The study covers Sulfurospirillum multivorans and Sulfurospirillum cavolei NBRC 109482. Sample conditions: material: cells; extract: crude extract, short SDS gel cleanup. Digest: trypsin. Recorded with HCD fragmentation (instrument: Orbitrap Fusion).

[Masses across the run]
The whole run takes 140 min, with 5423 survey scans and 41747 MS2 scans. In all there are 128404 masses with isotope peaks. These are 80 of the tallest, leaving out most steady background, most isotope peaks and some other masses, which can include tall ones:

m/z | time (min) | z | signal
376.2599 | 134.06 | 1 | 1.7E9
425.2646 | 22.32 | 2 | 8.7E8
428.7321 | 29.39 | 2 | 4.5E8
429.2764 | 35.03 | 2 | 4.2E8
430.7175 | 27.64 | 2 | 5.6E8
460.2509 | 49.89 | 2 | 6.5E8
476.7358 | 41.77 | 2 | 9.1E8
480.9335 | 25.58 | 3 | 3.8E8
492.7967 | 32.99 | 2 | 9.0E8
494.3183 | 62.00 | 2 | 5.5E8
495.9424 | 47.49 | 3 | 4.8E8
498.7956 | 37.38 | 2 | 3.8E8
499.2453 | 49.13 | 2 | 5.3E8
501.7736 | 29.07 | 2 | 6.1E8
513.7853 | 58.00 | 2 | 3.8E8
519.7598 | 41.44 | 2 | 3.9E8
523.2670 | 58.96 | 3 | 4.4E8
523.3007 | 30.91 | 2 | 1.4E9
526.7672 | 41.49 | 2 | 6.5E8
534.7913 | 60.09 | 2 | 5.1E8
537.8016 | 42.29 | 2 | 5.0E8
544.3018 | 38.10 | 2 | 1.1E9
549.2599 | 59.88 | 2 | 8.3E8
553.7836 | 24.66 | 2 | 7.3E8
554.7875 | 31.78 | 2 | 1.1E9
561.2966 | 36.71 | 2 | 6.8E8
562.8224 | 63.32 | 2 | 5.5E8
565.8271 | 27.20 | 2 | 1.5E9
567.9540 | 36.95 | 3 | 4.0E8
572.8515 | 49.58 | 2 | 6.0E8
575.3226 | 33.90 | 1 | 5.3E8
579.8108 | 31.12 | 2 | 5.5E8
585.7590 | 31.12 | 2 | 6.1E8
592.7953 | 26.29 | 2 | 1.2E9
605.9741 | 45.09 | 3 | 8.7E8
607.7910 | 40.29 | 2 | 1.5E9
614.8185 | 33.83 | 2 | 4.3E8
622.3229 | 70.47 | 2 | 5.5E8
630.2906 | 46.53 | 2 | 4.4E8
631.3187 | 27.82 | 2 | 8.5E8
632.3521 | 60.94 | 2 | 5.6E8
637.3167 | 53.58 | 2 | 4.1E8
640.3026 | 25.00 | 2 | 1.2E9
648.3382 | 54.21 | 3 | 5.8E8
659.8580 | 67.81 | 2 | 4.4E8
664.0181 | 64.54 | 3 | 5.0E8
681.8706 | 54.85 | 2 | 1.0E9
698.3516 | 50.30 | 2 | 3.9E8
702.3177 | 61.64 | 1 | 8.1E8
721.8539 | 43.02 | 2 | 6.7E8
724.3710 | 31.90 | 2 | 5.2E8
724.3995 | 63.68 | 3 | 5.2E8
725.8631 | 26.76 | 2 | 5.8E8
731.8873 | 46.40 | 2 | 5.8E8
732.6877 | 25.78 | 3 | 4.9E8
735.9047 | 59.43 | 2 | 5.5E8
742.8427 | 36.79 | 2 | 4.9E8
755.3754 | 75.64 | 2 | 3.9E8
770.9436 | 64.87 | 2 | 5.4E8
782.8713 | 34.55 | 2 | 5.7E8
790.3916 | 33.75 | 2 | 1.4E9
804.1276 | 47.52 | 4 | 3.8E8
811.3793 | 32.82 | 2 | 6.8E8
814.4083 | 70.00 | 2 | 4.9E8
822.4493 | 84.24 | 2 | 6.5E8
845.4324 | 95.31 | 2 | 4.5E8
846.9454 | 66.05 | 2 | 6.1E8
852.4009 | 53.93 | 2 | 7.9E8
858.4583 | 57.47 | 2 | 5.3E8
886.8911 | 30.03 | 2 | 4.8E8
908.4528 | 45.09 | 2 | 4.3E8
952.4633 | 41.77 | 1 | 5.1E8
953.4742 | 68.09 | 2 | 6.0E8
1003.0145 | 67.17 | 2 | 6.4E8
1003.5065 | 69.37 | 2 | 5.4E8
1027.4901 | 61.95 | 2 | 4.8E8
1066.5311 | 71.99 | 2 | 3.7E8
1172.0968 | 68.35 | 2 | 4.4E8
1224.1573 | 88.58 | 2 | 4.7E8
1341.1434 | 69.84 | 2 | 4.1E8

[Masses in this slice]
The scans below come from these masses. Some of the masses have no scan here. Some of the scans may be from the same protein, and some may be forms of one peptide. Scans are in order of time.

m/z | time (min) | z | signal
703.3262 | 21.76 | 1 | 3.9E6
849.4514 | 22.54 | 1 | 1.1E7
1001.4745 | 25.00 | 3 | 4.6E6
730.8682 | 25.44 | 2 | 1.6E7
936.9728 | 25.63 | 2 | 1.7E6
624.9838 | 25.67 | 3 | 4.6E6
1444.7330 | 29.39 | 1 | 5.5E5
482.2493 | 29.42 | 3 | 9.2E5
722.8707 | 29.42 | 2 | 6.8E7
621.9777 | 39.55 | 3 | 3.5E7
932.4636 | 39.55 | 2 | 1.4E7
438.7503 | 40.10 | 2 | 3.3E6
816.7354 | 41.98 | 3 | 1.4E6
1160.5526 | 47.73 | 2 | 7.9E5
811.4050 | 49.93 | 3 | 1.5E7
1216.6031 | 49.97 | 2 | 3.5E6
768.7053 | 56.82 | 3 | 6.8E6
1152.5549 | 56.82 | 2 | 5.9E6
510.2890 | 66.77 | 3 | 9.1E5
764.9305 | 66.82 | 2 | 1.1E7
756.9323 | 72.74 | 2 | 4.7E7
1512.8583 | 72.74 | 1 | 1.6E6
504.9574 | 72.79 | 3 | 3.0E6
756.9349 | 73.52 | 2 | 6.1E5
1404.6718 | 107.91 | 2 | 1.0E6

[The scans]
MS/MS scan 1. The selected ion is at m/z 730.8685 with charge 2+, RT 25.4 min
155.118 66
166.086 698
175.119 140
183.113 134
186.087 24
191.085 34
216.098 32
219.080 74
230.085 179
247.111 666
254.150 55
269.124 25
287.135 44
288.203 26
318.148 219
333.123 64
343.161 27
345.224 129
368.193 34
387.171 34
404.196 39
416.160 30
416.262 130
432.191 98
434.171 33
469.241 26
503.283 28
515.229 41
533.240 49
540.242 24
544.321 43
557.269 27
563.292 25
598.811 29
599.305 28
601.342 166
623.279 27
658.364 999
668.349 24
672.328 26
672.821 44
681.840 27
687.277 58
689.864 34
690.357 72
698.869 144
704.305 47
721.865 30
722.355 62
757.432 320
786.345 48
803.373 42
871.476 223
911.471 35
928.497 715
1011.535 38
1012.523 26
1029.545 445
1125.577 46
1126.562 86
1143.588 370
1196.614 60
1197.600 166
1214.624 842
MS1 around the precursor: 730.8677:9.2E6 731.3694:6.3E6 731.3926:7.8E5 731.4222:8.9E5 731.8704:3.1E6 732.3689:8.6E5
Best match: VM(ox)ANTGNVGGQAGIR
Est. probability: 0.99
From: TraT complement resistance protein (SMUL_0356, A0AA86ALC8)
Assignments:
175.119,y1
288.203,y2
345.224,y3
416.262,y4
544.321,y5
601.342,y6
658.364,y7
757.432,y8
871.476,y9
928.497,y10
1029.545,y11
1143.588,y12
1214.624,y13
247.111,b2
318.148,b3
432.191,b4
533.240,b5
704.305,b7
803.373,b8
911.471,y10-NH3
1011.535,y11-H2O
1012.523,y11-NH3
1125.577,y12-H2O
1126.562,y12-NH3
563.292,y12-H2O++
1196.614,y13-H2O
1197.600,y13-NH3
598.811,y13-H2O++
599.305,y13-NH3++
672.328,y14-H2O++
672.821,y14-NH3++
183.113,b2-CH4SO
254.150,b3-CH4SO
368.193,b4-CH4SO
469.241,b5-CH4SO
515.229,b5-H2O
687.277,b7-NH3
786.345,b8-NH3
404.196,a4
698.869,parent-CH4SO++
721.865,parent-H2O++
722.355,parent-NH3++
186.087,int(AN)
191.085,int(M(ox)A-CO)
216.098,int(NT)
219.080,int(M(ox)A)
269.124,int(ANT-H2O)
287.135,int(ANT)
333.123,int(M(ox)AN)
434.171,int(M(ox)ANT)

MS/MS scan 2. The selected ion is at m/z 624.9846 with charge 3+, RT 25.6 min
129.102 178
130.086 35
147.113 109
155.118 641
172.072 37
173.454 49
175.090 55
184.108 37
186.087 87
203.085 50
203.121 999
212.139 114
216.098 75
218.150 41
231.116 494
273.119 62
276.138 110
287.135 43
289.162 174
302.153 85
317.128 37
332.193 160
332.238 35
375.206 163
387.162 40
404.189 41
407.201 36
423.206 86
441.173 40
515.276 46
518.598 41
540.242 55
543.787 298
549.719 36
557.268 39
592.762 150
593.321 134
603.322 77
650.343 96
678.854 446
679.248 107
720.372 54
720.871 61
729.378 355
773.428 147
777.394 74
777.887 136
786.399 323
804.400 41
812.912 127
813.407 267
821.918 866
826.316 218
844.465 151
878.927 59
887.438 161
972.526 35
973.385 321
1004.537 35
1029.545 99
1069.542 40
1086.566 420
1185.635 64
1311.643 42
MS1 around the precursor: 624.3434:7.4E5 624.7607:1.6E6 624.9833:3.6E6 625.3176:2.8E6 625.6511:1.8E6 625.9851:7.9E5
Best match: VMANTGNVGGQAGIRDGQK
Est. probability: 0.99
From: TraT complement resistance protein (SMUL_0356, A0AA86ALC8)
Assignments:
147.113,y1
332.193,y3
603.322,y5
773.428,y7
844.465,y8
972.526,y9
1029.545,y10
515.276,y10++
1086.566,y11
543.787,y11++
1185.635,y12
593.321,y12++
650.343,y13++
678.854,y14++
729.378,y15++
786.399,y16++
821.918,y17++
887.438,y18++
231.116,b2
302.153,b3
129.102,y1-H2O
130.086,y1-NH3
1069.542,y11-NH3
720.372,y15-H2O++
720.871,y15-NH3++
777.394,y16-H2O++
777.887,y16-NH3++
812.912,y17-H2O++
813.407,y17-NH3++
878.927,y18-NH3++
203.121,a2
172.072,int(GN)
175.090,int(MA-CO)
186.087,int(AN)
203.085,int(MA)
216.098,int(NT)
273.119,int(NTG)
287.135,int(ANT)
317.128,int(MAN)
387.162,int(NTGN)

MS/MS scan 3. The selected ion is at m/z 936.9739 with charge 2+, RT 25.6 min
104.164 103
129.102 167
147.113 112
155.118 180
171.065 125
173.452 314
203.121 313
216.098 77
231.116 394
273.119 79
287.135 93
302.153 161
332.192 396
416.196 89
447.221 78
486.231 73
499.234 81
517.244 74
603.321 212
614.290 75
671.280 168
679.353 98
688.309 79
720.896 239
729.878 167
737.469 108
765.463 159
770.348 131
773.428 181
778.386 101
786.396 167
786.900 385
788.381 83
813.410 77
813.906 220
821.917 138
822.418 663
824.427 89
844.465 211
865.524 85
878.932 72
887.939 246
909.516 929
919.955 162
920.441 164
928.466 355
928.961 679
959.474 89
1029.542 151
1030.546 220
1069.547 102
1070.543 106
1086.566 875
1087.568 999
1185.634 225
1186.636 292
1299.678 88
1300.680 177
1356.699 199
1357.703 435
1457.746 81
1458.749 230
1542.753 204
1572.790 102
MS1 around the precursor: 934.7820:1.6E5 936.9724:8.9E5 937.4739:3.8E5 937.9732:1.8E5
The same neutral mass as scan 2, at another charge and at about the same time. The peaks in common include scan 2's y5, y7, y8, y10, y11, y12, y16++ and y17++.
Best match: VMANTGNVGGQAGIRDGQK
Est. probability: 0.99
From: TraT complement resistance protein (SMUL_0356, A0AA86ALC8)
Assignments:
147.113,y1
332.192,y3
447.221,y4
603.321,y5
773.428,y7
844.465,y8
1029.542,y10
1086.566,y11
1185.634,y12
1299.678,y13
1356.699,y14
1457.746,y15
786.396,y16++
821.917,y17++
231.116,b2
302.153,b3
416.196,b4
517.244,b5
688.309,b7
129.102,y1-H2O
1069.547,y11-NH3
813.410,y17-NH3++
878.932,y18-NH3++
499.234,b5-H2O
671.280,b7-NH3
770.348,b8-NH3
203.121,a2
928.466,parent-NH3++
273.119,int(NTG)
287.135,int(ANT)
928.961,parent-NH3++ iso1
1070.543,y11-NH3 iso1
1087.568,y11 iso1
1186.636,y12 iso1

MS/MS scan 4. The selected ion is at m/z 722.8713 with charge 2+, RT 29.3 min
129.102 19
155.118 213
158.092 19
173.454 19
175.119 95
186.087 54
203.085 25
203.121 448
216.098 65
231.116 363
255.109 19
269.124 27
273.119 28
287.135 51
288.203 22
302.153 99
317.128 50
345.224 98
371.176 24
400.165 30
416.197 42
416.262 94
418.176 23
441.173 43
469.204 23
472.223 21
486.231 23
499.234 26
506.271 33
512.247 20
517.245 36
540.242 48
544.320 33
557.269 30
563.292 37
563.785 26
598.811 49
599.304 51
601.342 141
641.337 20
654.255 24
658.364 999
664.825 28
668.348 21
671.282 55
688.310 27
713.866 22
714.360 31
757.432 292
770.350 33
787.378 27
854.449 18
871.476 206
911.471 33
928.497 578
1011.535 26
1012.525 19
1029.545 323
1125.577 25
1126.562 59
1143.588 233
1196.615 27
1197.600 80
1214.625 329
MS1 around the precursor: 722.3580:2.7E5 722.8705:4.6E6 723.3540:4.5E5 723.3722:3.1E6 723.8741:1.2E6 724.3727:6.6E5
Against scan 1, this peptide measures about 15.99 Da lighter. Recurring here: scan 1's y6, y7, y8, y9, y10, y11, y12 and y13. Moved by the same mass: that scan's b2 to 231.116, b3 to 302.153, b4 to 416.197, b5 to 517.245, b7 to 688.310.
Best match: VMANTGNVGGQAGIR
Est. probability: 0.99
From: TraT complement resistance protein (SMUL_0356, A0AA86ALC8)
Assignments:
175.119,y1
288.203,y2
345.224,y3
416.262,y4
544.320,y5
601.342,y6
658.364,y7
757.432,y8
871.476,y9
928.497,y10
1029.545,y11
1143.588,y12
1214.625,y13
231.116,b2
302.153,b3
416.197,b4
517.245,b5
688.310,b7
787.378,b8
158.092,y1-NH3
641.337,y7-NH3
854.449,y9-NH3
911.471,y10-NH3
1011.535,y11-H2O
1012.525,y11-NH3
506.271,y11-H2O++
1125.577,y12-H2O
1126.562,y12-NH3
563.292,y12-H2O++
563.785,y12-NH3++
1196.615,y13-H2O
1197.600,y13-NH3
598.811,y13-H2O++
599.304,y13-NH3++
664.825,y14-NH3++
499.234,b5-H2O
671.282,b7-NH3
770.350,b8-NH3
203.121,a2
713.866,parent-H2O++
714.360,parent-NH3++
186.087,int(AN)
203.085,int(MA)
216.098,int(NT)
255.109,int(NTG-H2O)
269.124,int(ANT-H2O)
273.119,int(NTG)
287.135,int(ANT)
317.128,int(MAN)
418.176,int(MANT)

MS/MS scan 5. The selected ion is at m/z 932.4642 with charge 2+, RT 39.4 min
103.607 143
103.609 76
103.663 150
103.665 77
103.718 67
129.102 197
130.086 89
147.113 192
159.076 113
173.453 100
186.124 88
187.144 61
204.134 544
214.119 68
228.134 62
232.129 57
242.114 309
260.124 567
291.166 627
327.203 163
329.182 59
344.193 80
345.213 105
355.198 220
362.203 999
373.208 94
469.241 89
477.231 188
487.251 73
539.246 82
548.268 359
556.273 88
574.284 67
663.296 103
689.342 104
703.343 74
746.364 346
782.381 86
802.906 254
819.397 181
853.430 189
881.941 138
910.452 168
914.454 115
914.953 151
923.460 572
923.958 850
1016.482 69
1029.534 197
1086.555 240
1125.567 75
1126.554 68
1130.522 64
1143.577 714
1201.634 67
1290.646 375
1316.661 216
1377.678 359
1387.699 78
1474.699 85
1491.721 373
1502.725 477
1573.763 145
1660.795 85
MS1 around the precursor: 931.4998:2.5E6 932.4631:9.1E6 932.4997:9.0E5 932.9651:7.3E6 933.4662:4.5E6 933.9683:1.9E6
Best match: TGTINSFGGPIRDADASGK
Est. probability: 0.99
From: TraT complement resistance protein (SMUL_0356, A0AA86ALC8)
Assignments:
147.113,y1
204.134,y2
291.166,y3
362.203,y4
477.231,y5
548.268,y6
663.296,y7
819.397,y8
1029.534,y10
1086.555,y11
1143.577,y12
1290.646,y13
1377.678,y14
689.342,y14++
1491.721,y15
746.364,y15++
802.906,y16++
853.430,y17++
881.941,y18++
159.076,b2
260.124,b3
373.208,b4
487.251,b5
574.284,b6
1201.634,b12
1316.661,b13
1387.699,b14
1502.725,b15
1573.763,b16
1660.795,b17
129.102,y1-H2O
130.086,y1-NH3
186.124,y2-H2O
344.193,y4-H2O
1125.567,y12-H2O
1126.554,y12-NH3
1474.699,y15-NH3
242.114,b3-H2O
355.198,b4-H2O
469.241,b5-H2O
556.273,b6-H2O
703.343,b7-H2O
232.129,a3
345.213,a4
923.460,parent-H2O++
923.958,parent-NH3++
228.134,int(IN)
329.182,int(TIN)

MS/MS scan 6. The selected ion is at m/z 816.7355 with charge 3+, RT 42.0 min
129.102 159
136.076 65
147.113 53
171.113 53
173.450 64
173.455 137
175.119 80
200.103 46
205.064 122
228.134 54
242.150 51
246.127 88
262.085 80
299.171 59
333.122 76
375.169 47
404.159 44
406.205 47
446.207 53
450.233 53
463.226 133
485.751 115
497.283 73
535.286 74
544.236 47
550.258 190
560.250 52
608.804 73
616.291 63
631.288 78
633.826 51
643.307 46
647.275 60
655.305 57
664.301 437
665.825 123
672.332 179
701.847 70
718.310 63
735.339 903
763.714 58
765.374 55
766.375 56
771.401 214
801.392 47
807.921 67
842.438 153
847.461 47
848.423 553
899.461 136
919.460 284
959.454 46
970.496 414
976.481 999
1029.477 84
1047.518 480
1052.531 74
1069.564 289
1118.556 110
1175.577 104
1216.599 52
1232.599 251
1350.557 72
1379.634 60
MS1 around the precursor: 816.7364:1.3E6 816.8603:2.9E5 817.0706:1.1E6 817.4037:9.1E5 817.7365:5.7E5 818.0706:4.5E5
Best match: KSENNVVAGAVM(ox)GGAAGAIANSGSSGR
Est. probability: 0.99
From: TraT complement resistance protein (SMUL_0356, A0AA86ALC8)
Assignments:
175.119,y1
406.205,y4
463.226,y5
550.258,y6
664.301,y7
735.339,y8
848.423,y9
919.460,y10
976.481,y11
1047.518,y12
1118.556,y13
1175.577,y14
1232.599,y15
1379.634,y16
672.332,b6
771.401,b7
842.438,b8
899.461,b9
450.233,b9++
970.496,b10
485.751,b10++
1069.564,b11
535.286,b11++
1216.599,b12
608.804,b12++
665.825,b14++
765.374,b17++
647.275,y7-NH3
718.310,y8-NH3
959.454,y11-NH3
766.375,y18-H2O++
655.305,b6-NH3
171.113,int(VA)
200.103,int(AGA)
205.064,int(M(ox)G)
228.134,int(VAG)
242.150,int(GAI)
262.085,int(M(ox)GG)
299.171,int(IAN)
333.122,int(M(ox)GGA)
375.169,int(GAVM(ox))

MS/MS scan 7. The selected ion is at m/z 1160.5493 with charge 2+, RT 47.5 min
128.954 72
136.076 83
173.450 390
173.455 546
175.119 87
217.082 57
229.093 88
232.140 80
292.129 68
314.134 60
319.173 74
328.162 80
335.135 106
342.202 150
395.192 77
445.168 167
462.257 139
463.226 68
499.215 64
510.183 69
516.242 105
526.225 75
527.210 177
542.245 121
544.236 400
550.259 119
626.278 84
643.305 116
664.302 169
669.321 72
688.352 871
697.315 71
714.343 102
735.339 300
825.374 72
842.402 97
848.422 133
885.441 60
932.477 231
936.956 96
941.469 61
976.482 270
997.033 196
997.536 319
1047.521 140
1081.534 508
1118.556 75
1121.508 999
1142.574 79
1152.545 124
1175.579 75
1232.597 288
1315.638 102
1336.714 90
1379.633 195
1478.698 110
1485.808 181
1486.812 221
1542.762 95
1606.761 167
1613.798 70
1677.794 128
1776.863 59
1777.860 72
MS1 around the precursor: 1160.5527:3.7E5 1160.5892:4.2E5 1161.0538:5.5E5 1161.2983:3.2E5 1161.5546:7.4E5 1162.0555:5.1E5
Against scan 6, this peptide measures about 128.10 Da lighter. The peaks in common include scan 6's y8, y9, y11, y12, y13, y14, y15 and y16. Moved by the same mass: scan 6's b6 to 544.236 (b5 here), b7 to 643.305 (b6 here), b8 to 714.343 (b7 here), b10 to 842.402 (b9 here), b11 to 941.469 (b10 here).
Best match: SENNVVAGAVM(ox)GGAAGAIANSGSSGR
Est. probability: 0.99
From: TraT complement resistance protein (SMUL_0356, A0AA86ALC8)
Assignments:
175.119,y1
232.140,y2
319.173,y3
463.226,y5
550.259,y6
664.302,y7
735.339,y8
848.422,y9
976.482,y11
1047.521,y12
1118.556,y13
1175.579,y14
1232.597,y15
1379.633,y16
1478.698,y17
1606.761,y19
1677.794,y20
1776.863,y21
217.082,b2
445.168,b4
544.236,b5
643.305,b6
714.343,b7
842.402,b9
941.469,b10
1315.638,y16-CH4SO
1542.762,y19-CH4SO
1613.798,y20-CH4SO
526.225,b5-H2O
527.210,b5-NH3
626.278,b6-NH3
697.315,b7-NH3
825.374,b9-NH3
1081.534,b12-CH4SO
516.242,a5
328.162,int(NNV)
1777.860,y21 iso1

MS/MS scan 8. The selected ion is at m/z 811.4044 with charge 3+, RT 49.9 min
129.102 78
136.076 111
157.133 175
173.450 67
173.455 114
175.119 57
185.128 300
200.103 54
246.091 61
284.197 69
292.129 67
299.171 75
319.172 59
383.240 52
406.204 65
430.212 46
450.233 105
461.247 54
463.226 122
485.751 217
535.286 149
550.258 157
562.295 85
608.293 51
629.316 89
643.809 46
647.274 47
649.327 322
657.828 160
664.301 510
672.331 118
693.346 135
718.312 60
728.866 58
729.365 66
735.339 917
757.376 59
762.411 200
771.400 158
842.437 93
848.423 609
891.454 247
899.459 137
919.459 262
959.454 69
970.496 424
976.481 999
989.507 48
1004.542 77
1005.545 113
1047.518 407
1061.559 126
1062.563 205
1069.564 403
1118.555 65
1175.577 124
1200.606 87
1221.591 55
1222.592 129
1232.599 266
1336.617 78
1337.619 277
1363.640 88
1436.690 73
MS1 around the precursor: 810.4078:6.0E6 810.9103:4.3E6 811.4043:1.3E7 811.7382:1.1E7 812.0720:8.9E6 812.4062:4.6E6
Compared with scan 6, the neutral mass is about 15.99 Da lighter. Recurring here: scan 6's y8, y9, y10, y11, y12, y13, y14 and y15. Shifted by that mass, divided by the ion's charge: scan 6's b12 to 1200.606, b14++ to 657.828, b17++ to 757.376, y16 to 1363.640.
Best match: KSENNVVAGAVMGGAAGAIANSGSSGR
Est. probability: 0.99
From: TraT complement resistance protein (SMUL_0356, A0AA86ALC8)
Assignments:
175.119,y1
319.172,y3
406.204,y4
463.226,y5
550.258,y6
664.301,y7
735.339,y8
848.423,y9
919.459,y10
976.481,y11
1047.518,y12
1118.555,y13
1175.577,y14
1232.599,y15
1363.640,y16
672.331,b6
771.400,b7
842.437,b8
899.459,b9
450.233,b9++
970.496,b10
485.751,b10++
1069.564,b11
535.286,b11++
1200.606,b12
629.316,b13++
657.828,b14++
693.346,b15++
728.866,b16++
757.376,b17++
647.274,y7-NH3
718.312,y8-NH3
959.454,y11-NH3
608.293,y15-NH3++
157.133,int(AI-CO)
185.128,int(AI)
200.103,int(AGA)
246.091,int(MGG)
299.171,int(IAN)
729.365,b16++ iso1

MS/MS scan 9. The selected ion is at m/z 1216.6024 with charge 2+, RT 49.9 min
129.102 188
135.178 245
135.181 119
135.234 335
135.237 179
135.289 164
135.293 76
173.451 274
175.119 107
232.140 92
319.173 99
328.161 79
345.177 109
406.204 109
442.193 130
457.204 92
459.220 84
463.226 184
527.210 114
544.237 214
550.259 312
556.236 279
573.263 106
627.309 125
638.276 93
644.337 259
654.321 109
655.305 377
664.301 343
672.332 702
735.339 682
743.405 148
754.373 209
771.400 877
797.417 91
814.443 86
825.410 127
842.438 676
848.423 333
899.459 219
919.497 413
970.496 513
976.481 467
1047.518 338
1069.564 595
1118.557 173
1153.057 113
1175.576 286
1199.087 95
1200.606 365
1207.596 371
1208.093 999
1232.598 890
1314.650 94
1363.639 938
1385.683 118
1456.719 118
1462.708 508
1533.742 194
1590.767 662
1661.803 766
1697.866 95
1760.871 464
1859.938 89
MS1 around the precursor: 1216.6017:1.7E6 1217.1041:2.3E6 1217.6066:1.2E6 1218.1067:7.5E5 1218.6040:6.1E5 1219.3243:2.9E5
The same neutral mass as scan 8, in a different charge state and at about the same time. Recurring here: that scan's y8, y9, y11, y12, y13, y14, y15 and y16.
Best match: KSENNVVAGAVMGGAAGAIANSGSSGR
Est. probability: 0.99
From: TraT complement resistance protein (SMUL_0356, A0AA86ALC8)
Assignments:
175.119,y1
232.140,y2
319.173,y3
406.204,y4
463.226,y5
550.259,y6
664.301,y7
735.339,y8
848.423,y9
976.481,y11
1047.518,y12
1118.557,y13
1175.576,y14
1232.598,y15
1363.639,y16
1462.708,y17
1533.742,y18
1590.767,y19
1661.803,y20
1760.871,y21
1859.938,y22
345.177,b3
459.220,b4
573.263,b5
672.332,b6
771.400,b7
842.438,b8
899.459,b9
970.496,b10
1069.564,b11
1200.606,b12
1314.650,b14
1385.683,b15
1456.719,b16
1697.866,b19
442.193,b4-NH3
556.236,b5-NH3
654.321,b6-H2O
655.305,b6-NH3
754.373,b7-NH3
825.410,b8-NH3
644.337,a6
743.405,a7
814.443,a8
1207.596,parent-H2O++
1208.093,parent-NH3++
328.161,int(NNV)
457.204,int(ENNV)

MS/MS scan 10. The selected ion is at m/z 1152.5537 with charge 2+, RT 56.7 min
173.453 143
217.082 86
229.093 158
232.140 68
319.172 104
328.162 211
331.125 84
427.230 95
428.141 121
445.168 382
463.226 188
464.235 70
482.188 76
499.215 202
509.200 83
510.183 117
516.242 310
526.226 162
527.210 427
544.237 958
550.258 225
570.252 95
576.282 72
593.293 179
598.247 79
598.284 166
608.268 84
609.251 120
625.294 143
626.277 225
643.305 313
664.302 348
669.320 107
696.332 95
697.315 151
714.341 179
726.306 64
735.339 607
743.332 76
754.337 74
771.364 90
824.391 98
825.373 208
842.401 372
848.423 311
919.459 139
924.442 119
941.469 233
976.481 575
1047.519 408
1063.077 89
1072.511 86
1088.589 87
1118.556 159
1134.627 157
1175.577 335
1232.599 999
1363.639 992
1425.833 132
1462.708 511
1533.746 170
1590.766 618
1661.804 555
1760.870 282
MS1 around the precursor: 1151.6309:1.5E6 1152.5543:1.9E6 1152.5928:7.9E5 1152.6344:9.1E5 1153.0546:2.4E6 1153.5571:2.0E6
Compared with scan 7, the neutral mass is about 15.99 Da lighter. Shared peaks include scan 7's y7, y8, y9, y11, y12, y13, y14 and y15. Moved by the same mass: scan 7's y16 to 1363.639, y17 to 1462.708, y19 to 1590.766, y20 to 1661.804, y21 to 1760.870.
Best match: SENNVVAGAVMGGAAGAIANSGSSGR
Est. probability: 0.99
From: TraT complement resistance protein (SMUL_0356, A0AA86ALC8)
Assignments:
232.140,y2
319.172,y3
463.226,y5
550.258,y6
664.302,y7
735.339,y8
848.423,y9
919.459,y10
976.481,y11
1047.519,y12
1118.556,y13
1175.577,y14
1232.599,y15
1363.639,y16
1462.708,y17
1533.746,y18
1590.766,y19
1661.804,y20
1760.870,y21
217.082,b2
331.125,b3
445.168,b4
544.237,b5
643.305,b6
714.341,b7
771.364,b8
842.401,b9
941.469,b10
1072.511,b11
428.141,b4-NH3
526.226,b5-H2O
527.210,b5-NH3
625.294,b6-H2O
626.277,b6-NH3
696.332,b7-H2O
697.315,b7-NH3
754.337,b8-NH3
824.391,b9-H2O
825.373,b9-NH3
924.442,b10-NH3
516.242,a5
229.093,int(NN)
328.162,int(NNV)
427.230,int(NNVV)

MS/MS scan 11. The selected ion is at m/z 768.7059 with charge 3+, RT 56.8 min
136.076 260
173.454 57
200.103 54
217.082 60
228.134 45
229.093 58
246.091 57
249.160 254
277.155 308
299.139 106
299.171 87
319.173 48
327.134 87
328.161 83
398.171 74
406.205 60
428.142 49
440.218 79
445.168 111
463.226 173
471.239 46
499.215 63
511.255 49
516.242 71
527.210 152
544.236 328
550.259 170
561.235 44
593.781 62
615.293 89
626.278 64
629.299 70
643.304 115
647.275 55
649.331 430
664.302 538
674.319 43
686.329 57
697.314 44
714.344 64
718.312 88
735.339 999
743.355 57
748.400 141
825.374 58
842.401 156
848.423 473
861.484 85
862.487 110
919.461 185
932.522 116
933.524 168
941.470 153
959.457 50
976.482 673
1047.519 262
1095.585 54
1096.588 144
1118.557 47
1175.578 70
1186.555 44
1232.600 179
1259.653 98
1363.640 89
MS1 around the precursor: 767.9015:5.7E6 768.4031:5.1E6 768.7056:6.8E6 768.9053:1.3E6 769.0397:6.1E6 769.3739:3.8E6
The same neutral mass as scan 10, in a different charge state and at about the same time. Shared peaks include scan 10's y9, y10, y11, y12, y13, y14, y15 and y16.
Best match: SENNVVAGAVMGGAAGAIANSGSSGR
Est. probability: 0.99
From: TraT complement resistance protein (SMUL_0356, A0AA86ALC8)
Assignments:
319.173,y3
406.205,y4
463.226,y5
550.259,y6
664.302,y7
735.339,y8
848.423,y9
919.461,y10
976.482,y11
1047.519,y12
1118.557,y13
1175.578,y14
1232.600,y15
1363.640,y16
217.082,b2
445.168,b4
544.236,b5
643.304,b6
714.344,b7
842.401,b9
941.470,b10
1186.555,b13
647.275,y7-NH3
718.312,y8-NH3
959.457,y11-NH3
428.142,b4-NH3
527.210,b5-NH3
626.278,b6-NH3
697.314,b7-NH3
825.374,b9-NH3
516.242,a5
200.103,int(AGA)
228.134,int(VAG)
229.093,int(NN)
246.091,int(MGG)
299.171,int(IAN)
328.161,int(NNV)

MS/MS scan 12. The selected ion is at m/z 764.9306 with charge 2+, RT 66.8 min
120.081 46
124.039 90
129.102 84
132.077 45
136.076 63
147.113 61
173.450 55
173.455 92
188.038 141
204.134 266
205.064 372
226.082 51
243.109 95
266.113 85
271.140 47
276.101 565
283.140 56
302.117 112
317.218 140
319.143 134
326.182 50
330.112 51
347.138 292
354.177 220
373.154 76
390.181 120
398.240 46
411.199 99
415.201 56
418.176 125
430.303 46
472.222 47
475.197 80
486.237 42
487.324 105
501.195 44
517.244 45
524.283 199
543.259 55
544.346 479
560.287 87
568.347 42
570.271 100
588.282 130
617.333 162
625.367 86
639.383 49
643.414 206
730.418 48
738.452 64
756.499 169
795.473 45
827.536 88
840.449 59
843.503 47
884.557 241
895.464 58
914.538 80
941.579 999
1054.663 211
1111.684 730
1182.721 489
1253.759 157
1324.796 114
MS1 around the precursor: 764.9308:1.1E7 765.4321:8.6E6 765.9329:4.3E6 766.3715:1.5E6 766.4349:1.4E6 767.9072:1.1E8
Best match: GM(ox)AAAGLGGALVGGLIGK
Est. probability: 0.99
From: TraT complement resistance protein (SMUL_0356, A0AA86ALC8)
Assignments:
147.113,y1
204.134,y2
317.218,y3
430.303,y4
487.324,y5
544.346,y6
643.414,y7
756.499,y8
827.536,y9
884.557,y10
941.579,y11
1054.663,y12
1111.684,y13
1182.721,y14
1253.759,y15
1324.796,y16
205.064,b2
276.101,b3
347.138,b4
418.176,b5
475.197,b6
588.282,b7
129.102,y1-H2O
283.140,b4-CH4SO
354.177,b5-CH4SO
411.199,b6-CH4SO
524.283,b7-CH4SO
570.271,b7-H2O
319.143,a4
390.181,a5
560.287,a7
271.140,int(AAAG)

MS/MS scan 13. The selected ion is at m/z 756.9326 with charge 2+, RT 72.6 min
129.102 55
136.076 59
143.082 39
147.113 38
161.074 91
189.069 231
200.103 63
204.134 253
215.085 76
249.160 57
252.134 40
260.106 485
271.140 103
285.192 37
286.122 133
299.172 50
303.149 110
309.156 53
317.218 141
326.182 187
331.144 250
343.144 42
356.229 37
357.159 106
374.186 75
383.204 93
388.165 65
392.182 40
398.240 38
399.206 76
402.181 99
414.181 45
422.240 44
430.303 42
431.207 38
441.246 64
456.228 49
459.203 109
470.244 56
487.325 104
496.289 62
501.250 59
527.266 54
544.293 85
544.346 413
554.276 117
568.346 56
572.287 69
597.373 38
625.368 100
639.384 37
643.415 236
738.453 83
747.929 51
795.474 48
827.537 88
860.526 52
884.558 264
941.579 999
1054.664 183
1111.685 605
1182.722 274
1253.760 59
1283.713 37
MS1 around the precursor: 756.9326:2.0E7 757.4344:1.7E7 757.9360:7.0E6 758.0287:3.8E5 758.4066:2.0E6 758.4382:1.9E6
Against scan 12, the neutral mass is about 16.00 Da lighter. The peaks in common include scan 12's y7, y9, y10, y11, y12, y13, y14 and y15. Shifted by that mass: that scan's b2 to 189.069, b3 to 260.106, b4 to 331.144, b5 to 402.181, b6 to 459.203.
Best match: GMAAAGLGGALVGGLIGK
Est. probability: 0.99
From: TraT complement resistance protein (SMUL_0356, A0AA86ALC8)
Assignments:
147.113,y1
204.134,y2
317.218,y3
430.303,y4
487.325,y5
544.346,y6
643.415,y7
827.537,y9
884.558,y10
941.579,y11
1054.664,y12
1111.685,y13
1182.722,y14
1253.760,y15
189.069,b2
260.106,b3
331.144,b4
402.181,b5
459.203,b6
572.287,b7
129.102,y1-H2O
554.276,b7-H2O
161.074,a2
303.149,a4
374.186,a5
431.207,a6
544.293,a7
747.929,parent-H2O++
143.082,int(AA)
200.103,int(AAG)
271.140,int(AAAG)
299.172,int(AGLG)

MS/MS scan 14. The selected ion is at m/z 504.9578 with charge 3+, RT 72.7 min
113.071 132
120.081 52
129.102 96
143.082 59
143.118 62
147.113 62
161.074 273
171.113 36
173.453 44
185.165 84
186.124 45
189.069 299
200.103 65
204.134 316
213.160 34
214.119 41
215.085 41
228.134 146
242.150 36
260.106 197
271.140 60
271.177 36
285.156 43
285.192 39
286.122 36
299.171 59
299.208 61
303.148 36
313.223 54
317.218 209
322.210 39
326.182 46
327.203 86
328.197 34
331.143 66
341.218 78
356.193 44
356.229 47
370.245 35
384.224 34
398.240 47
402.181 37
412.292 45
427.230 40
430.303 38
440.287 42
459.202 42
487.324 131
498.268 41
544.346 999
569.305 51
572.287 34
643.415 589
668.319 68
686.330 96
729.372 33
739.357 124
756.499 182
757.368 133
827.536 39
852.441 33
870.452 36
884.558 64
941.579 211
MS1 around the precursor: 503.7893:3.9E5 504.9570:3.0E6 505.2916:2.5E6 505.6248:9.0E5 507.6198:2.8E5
Same neutral mass as scan 13, at another charge and at about the same time. The peaks in common include that scan's y3, y4, y5, y6, y7, y9, y10 and y11.
Best match: GMAAAGLGGALVGGLIGK
Est. probability: 0.99
From: TraT complement resistance protein (SMUL_0356, A0AA86ALC8)
Assignments:
147.113,y1
204.134,y2
317.218,y3
430.303,y4
487.324,y5
544.346,y6
643.415,y7
322.210,y7++
756.499,y8
827.536,y9
884.558,y10
941.579,y11
189.069,b2
260.106,b3
331.143,b4
402.181,b5
459.202,b6
572.287,b7
686.330,b9
757.368,b10
870.452,b11
129.102,y1-H2O
186.124,y2-H2O
299.208,y3-H2O
412.292,y4-H2O
668.319,b9-H2O
739.357,b10-H2O
852.441,b11-H2O
161.074,a2
303.148,a4
729.372,a10
143.082,int(AA)
143.118,int(GL-CO)
171.113,int(GL)
185.165,int(LV-CO)
200.103,int(AAG)
213.160,int(LV)
214.119,int(AAA)
228.134,int(GLG)
242.150,int(AGL)
271.140,int(AAAG)
285.156,int(GLGG)
299.171,int(AGLG)
327.203,int(LVGG)
341.218,int(GALV)

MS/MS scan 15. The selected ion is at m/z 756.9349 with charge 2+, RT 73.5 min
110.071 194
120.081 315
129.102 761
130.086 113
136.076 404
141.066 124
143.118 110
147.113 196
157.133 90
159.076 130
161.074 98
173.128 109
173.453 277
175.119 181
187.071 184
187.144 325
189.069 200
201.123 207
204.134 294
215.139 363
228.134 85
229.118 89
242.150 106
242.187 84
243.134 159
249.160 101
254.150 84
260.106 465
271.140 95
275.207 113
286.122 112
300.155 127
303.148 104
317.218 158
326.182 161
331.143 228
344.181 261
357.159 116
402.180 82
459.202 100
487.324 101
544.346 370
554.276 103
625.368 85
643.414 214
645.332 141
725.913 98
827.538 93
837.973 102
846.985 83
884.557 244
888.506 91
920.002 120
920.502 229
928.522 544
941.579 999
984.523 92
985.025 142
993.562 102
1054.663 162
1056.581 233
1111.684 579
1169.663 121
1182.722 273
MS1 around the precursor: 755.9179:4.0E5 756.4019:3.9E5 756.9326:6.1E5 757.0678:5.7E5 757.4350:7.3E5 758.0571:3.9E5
Same neutral mass as scan 14, at another charge. Recurring here: scan 14's y2, y3, y5, y6, y7, y9, y10 and y11.
Best match: GMAAAGLGGALVGGLIGK
Est. probability: 0.99
From: TraT complement resistance protein (SMUL_0356, A0AA86ALC8)
Assignments:
147.113,y1
204.134,y2
317.218,y3
487.324,y5
544.346,y6
643.414,y7
827.538,y9
884.557,y10
941.579,y11
1054.663,y12
1111.684,y13
1182.722,y14
189.069,b2
260.106,b3
331.143,b4
402.180,b5
459.202,b6
129.102,y1-H2O
130.086,y1-NH3
554.276,b7-H2O
161.074,a2
303.148,a4
228.134,int(GLG)
242.150,int(AGL)
271.140,int(AAAG)

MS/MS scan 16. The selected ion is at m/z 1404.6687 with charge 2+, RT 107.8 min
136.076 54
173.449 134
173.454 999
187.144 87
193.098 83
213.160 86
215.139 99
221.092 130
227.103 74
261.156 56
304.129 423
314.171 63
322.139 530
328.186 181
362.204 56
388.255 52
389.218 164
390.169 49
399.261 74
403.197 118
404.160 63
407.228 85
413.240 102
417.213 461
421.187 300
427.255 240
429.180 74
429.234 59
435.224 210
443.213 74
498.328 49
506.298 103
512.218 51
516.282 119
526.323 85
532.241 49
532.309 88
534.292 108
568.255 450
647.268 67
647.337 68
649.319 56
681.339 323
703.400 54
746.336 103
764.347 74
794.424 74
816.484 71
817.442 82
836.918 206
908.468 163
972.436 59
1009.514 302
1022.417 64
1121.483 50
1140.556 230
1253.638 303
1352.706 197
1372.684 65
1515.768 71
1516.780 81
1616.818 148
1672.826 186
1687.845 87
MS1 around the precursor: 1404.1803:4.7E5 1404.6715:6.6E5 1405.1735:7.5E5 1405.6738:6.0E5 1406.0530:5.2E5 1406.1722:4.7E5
Best match: GYTIVDDPEMATYVLMTNILFC(cam)NK
Est. probability: 0.99
From: TraT complement resistance protein (SMUL_0356, A0AA86ALC8)
Assignments:
261.156,y2
421.187,y3
568.255,y4
681.339,y5
794.424,y6
908.468,y7
1009.514,y8
1140.556,y9
1253.638,y10
1352.706,y11
1515.768,y12
1616.818,y13
1687.845,y14
221.092,b2
322.139,b3
435.224,b4
534.292,b5
649.319,b6
764.347,b7
1121.483,b10
404.160,y3-NH3
304.129,b3-H2O
417.213,b4-H2O
516.282,b5-H2O
746.336,b7-H2O
972.436,b9-H2O
193.098,a2
407.228,a4
506.298,a5
187.144,int(TI-CO)
213.160,int(IV)
215.139,int(TI)
227.103,int(PE)
328.186,int(IVD)
429.180,int(PEMA)
429.234,int(TIVD)
443.213,int(IVDD)
136.076,Y immonium
1516.780,y12 iso1
Further peaks fit a co-eluting peptide: FPDSTSC(cam)PYLAFASM(ox)LLAGIDGINTK, charge 2, m/z 1403.18; its peaks: y3 362.204, y5 532.309, y6 647.337, y8 817.442

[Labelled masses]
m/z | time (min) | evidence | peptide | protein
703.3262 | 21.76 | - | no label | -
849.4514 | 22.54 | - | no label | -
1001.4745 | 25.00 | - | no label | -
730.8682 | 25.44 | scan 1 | VM(ox)ANTGNVGGQAGIR | TraT complement resistance protein (A0AA86ALC8)
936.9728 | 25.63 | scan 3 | VMANTGNVGGQAGIRDGQK | TraT complement resistance protein (A0AA86ALC8)
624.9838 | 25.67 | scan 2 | VMANTGNVGGQAGIRDGQK | TraT complement resistance protein (A0AA86ALC8)
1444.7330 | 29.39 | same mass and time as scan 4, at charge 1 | VMANTGNVGGQAGIR | TraT complement resistance protein (A0AA86ALC8)
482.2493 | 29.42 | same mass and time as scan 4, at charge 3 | VMANTGNVGGQAGIR | TraT complement resistance protein (A0AA86ALC8)
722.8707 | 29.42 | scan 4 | VMANTGNVGGQAGIR | TraT complement resistance protein (A0AA86ALC8)
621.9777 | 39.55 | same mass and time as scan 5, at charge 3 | TGTINSFGGPIRDADASGK | TraT complement resistance protein (A0AA86ALC8)
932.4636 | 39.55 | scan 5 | TGTINSFGGPIRDADASGK | TraT complement resistance protein (A0AA86ALC8)
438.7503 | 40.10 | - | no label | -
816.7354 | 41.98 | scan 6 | KSENNVVAGAVM(ox)GGAAGAIANSGSSGR | TraT complement resistance protein (A0AA86ALC8)
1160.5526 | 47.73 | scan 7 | SENNVVAGAVM(ox)GGAAGAIANSGSSGR | TraT complement resistance protein (A0AA86ALC8)
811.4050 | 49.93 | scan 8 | KSENNVVAGAVMGGAAGAIANSGSSGR | TraT complement resistance protein (A0AA86ALC8)
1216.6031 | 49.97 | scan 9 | KSENNVVAGAVMGGAAGAIANSGSSGR | TraT complement resistance protein (A0AA86ALC8)
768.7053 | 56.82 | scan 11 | SENNVVAGAVMGGAAGAIANSGSSGR | TraT complement resistance protein (A0AA86ALC8)
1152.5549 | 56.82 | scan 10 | SENNVVAGAVMGGAAGAIANSGSSGR | TraT complement resistance protein (A0AA86ALC8)
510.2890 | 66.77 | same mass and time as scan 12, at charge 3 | GM(ox)AAAGLGGALVGGLIGK | TraT complement resistance protein (A0AA86ALC8)
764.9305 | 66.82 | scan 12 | GM(ox)AAAGLGGALVGGLIGK | TraT complement resistance protein (A0AA86ALC8)
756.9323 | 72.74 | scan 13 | GMAAAGLGGALVGGLIGK | TraT complement resistance protein (A0AA86ALC8)
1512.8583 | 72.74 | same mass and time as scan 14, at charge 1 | GMAAAGLGGALVGGLIGK | TraT complement resistance protein (A0AA86ALC8)
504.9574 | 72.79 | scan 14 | GMAAAGLGGALVGGLIGK | TraT complement resistance protein (A0AA86ALC8)
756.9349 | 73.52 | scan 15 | GMAAAGLGGALVGGLIGK | TraT complement resistance protein (A0AA86ALC8)
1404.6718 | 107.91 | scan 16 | GYTIVDDPEMATYVLMTNILFC(cam)NK | TraT complement resistance protein (A0AA86ALC8)

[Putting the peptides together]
- Scans 1, 2, 3, 4, 5, 6, 7, 8, 9, 10, 11, 12, 13, 14, 15 and 16: 7 peptides of TraT complement resistance protein (SMUL_0356, A0AA86ALC8). These scans cover residues 74-142 and 165-202 of its 256 residues.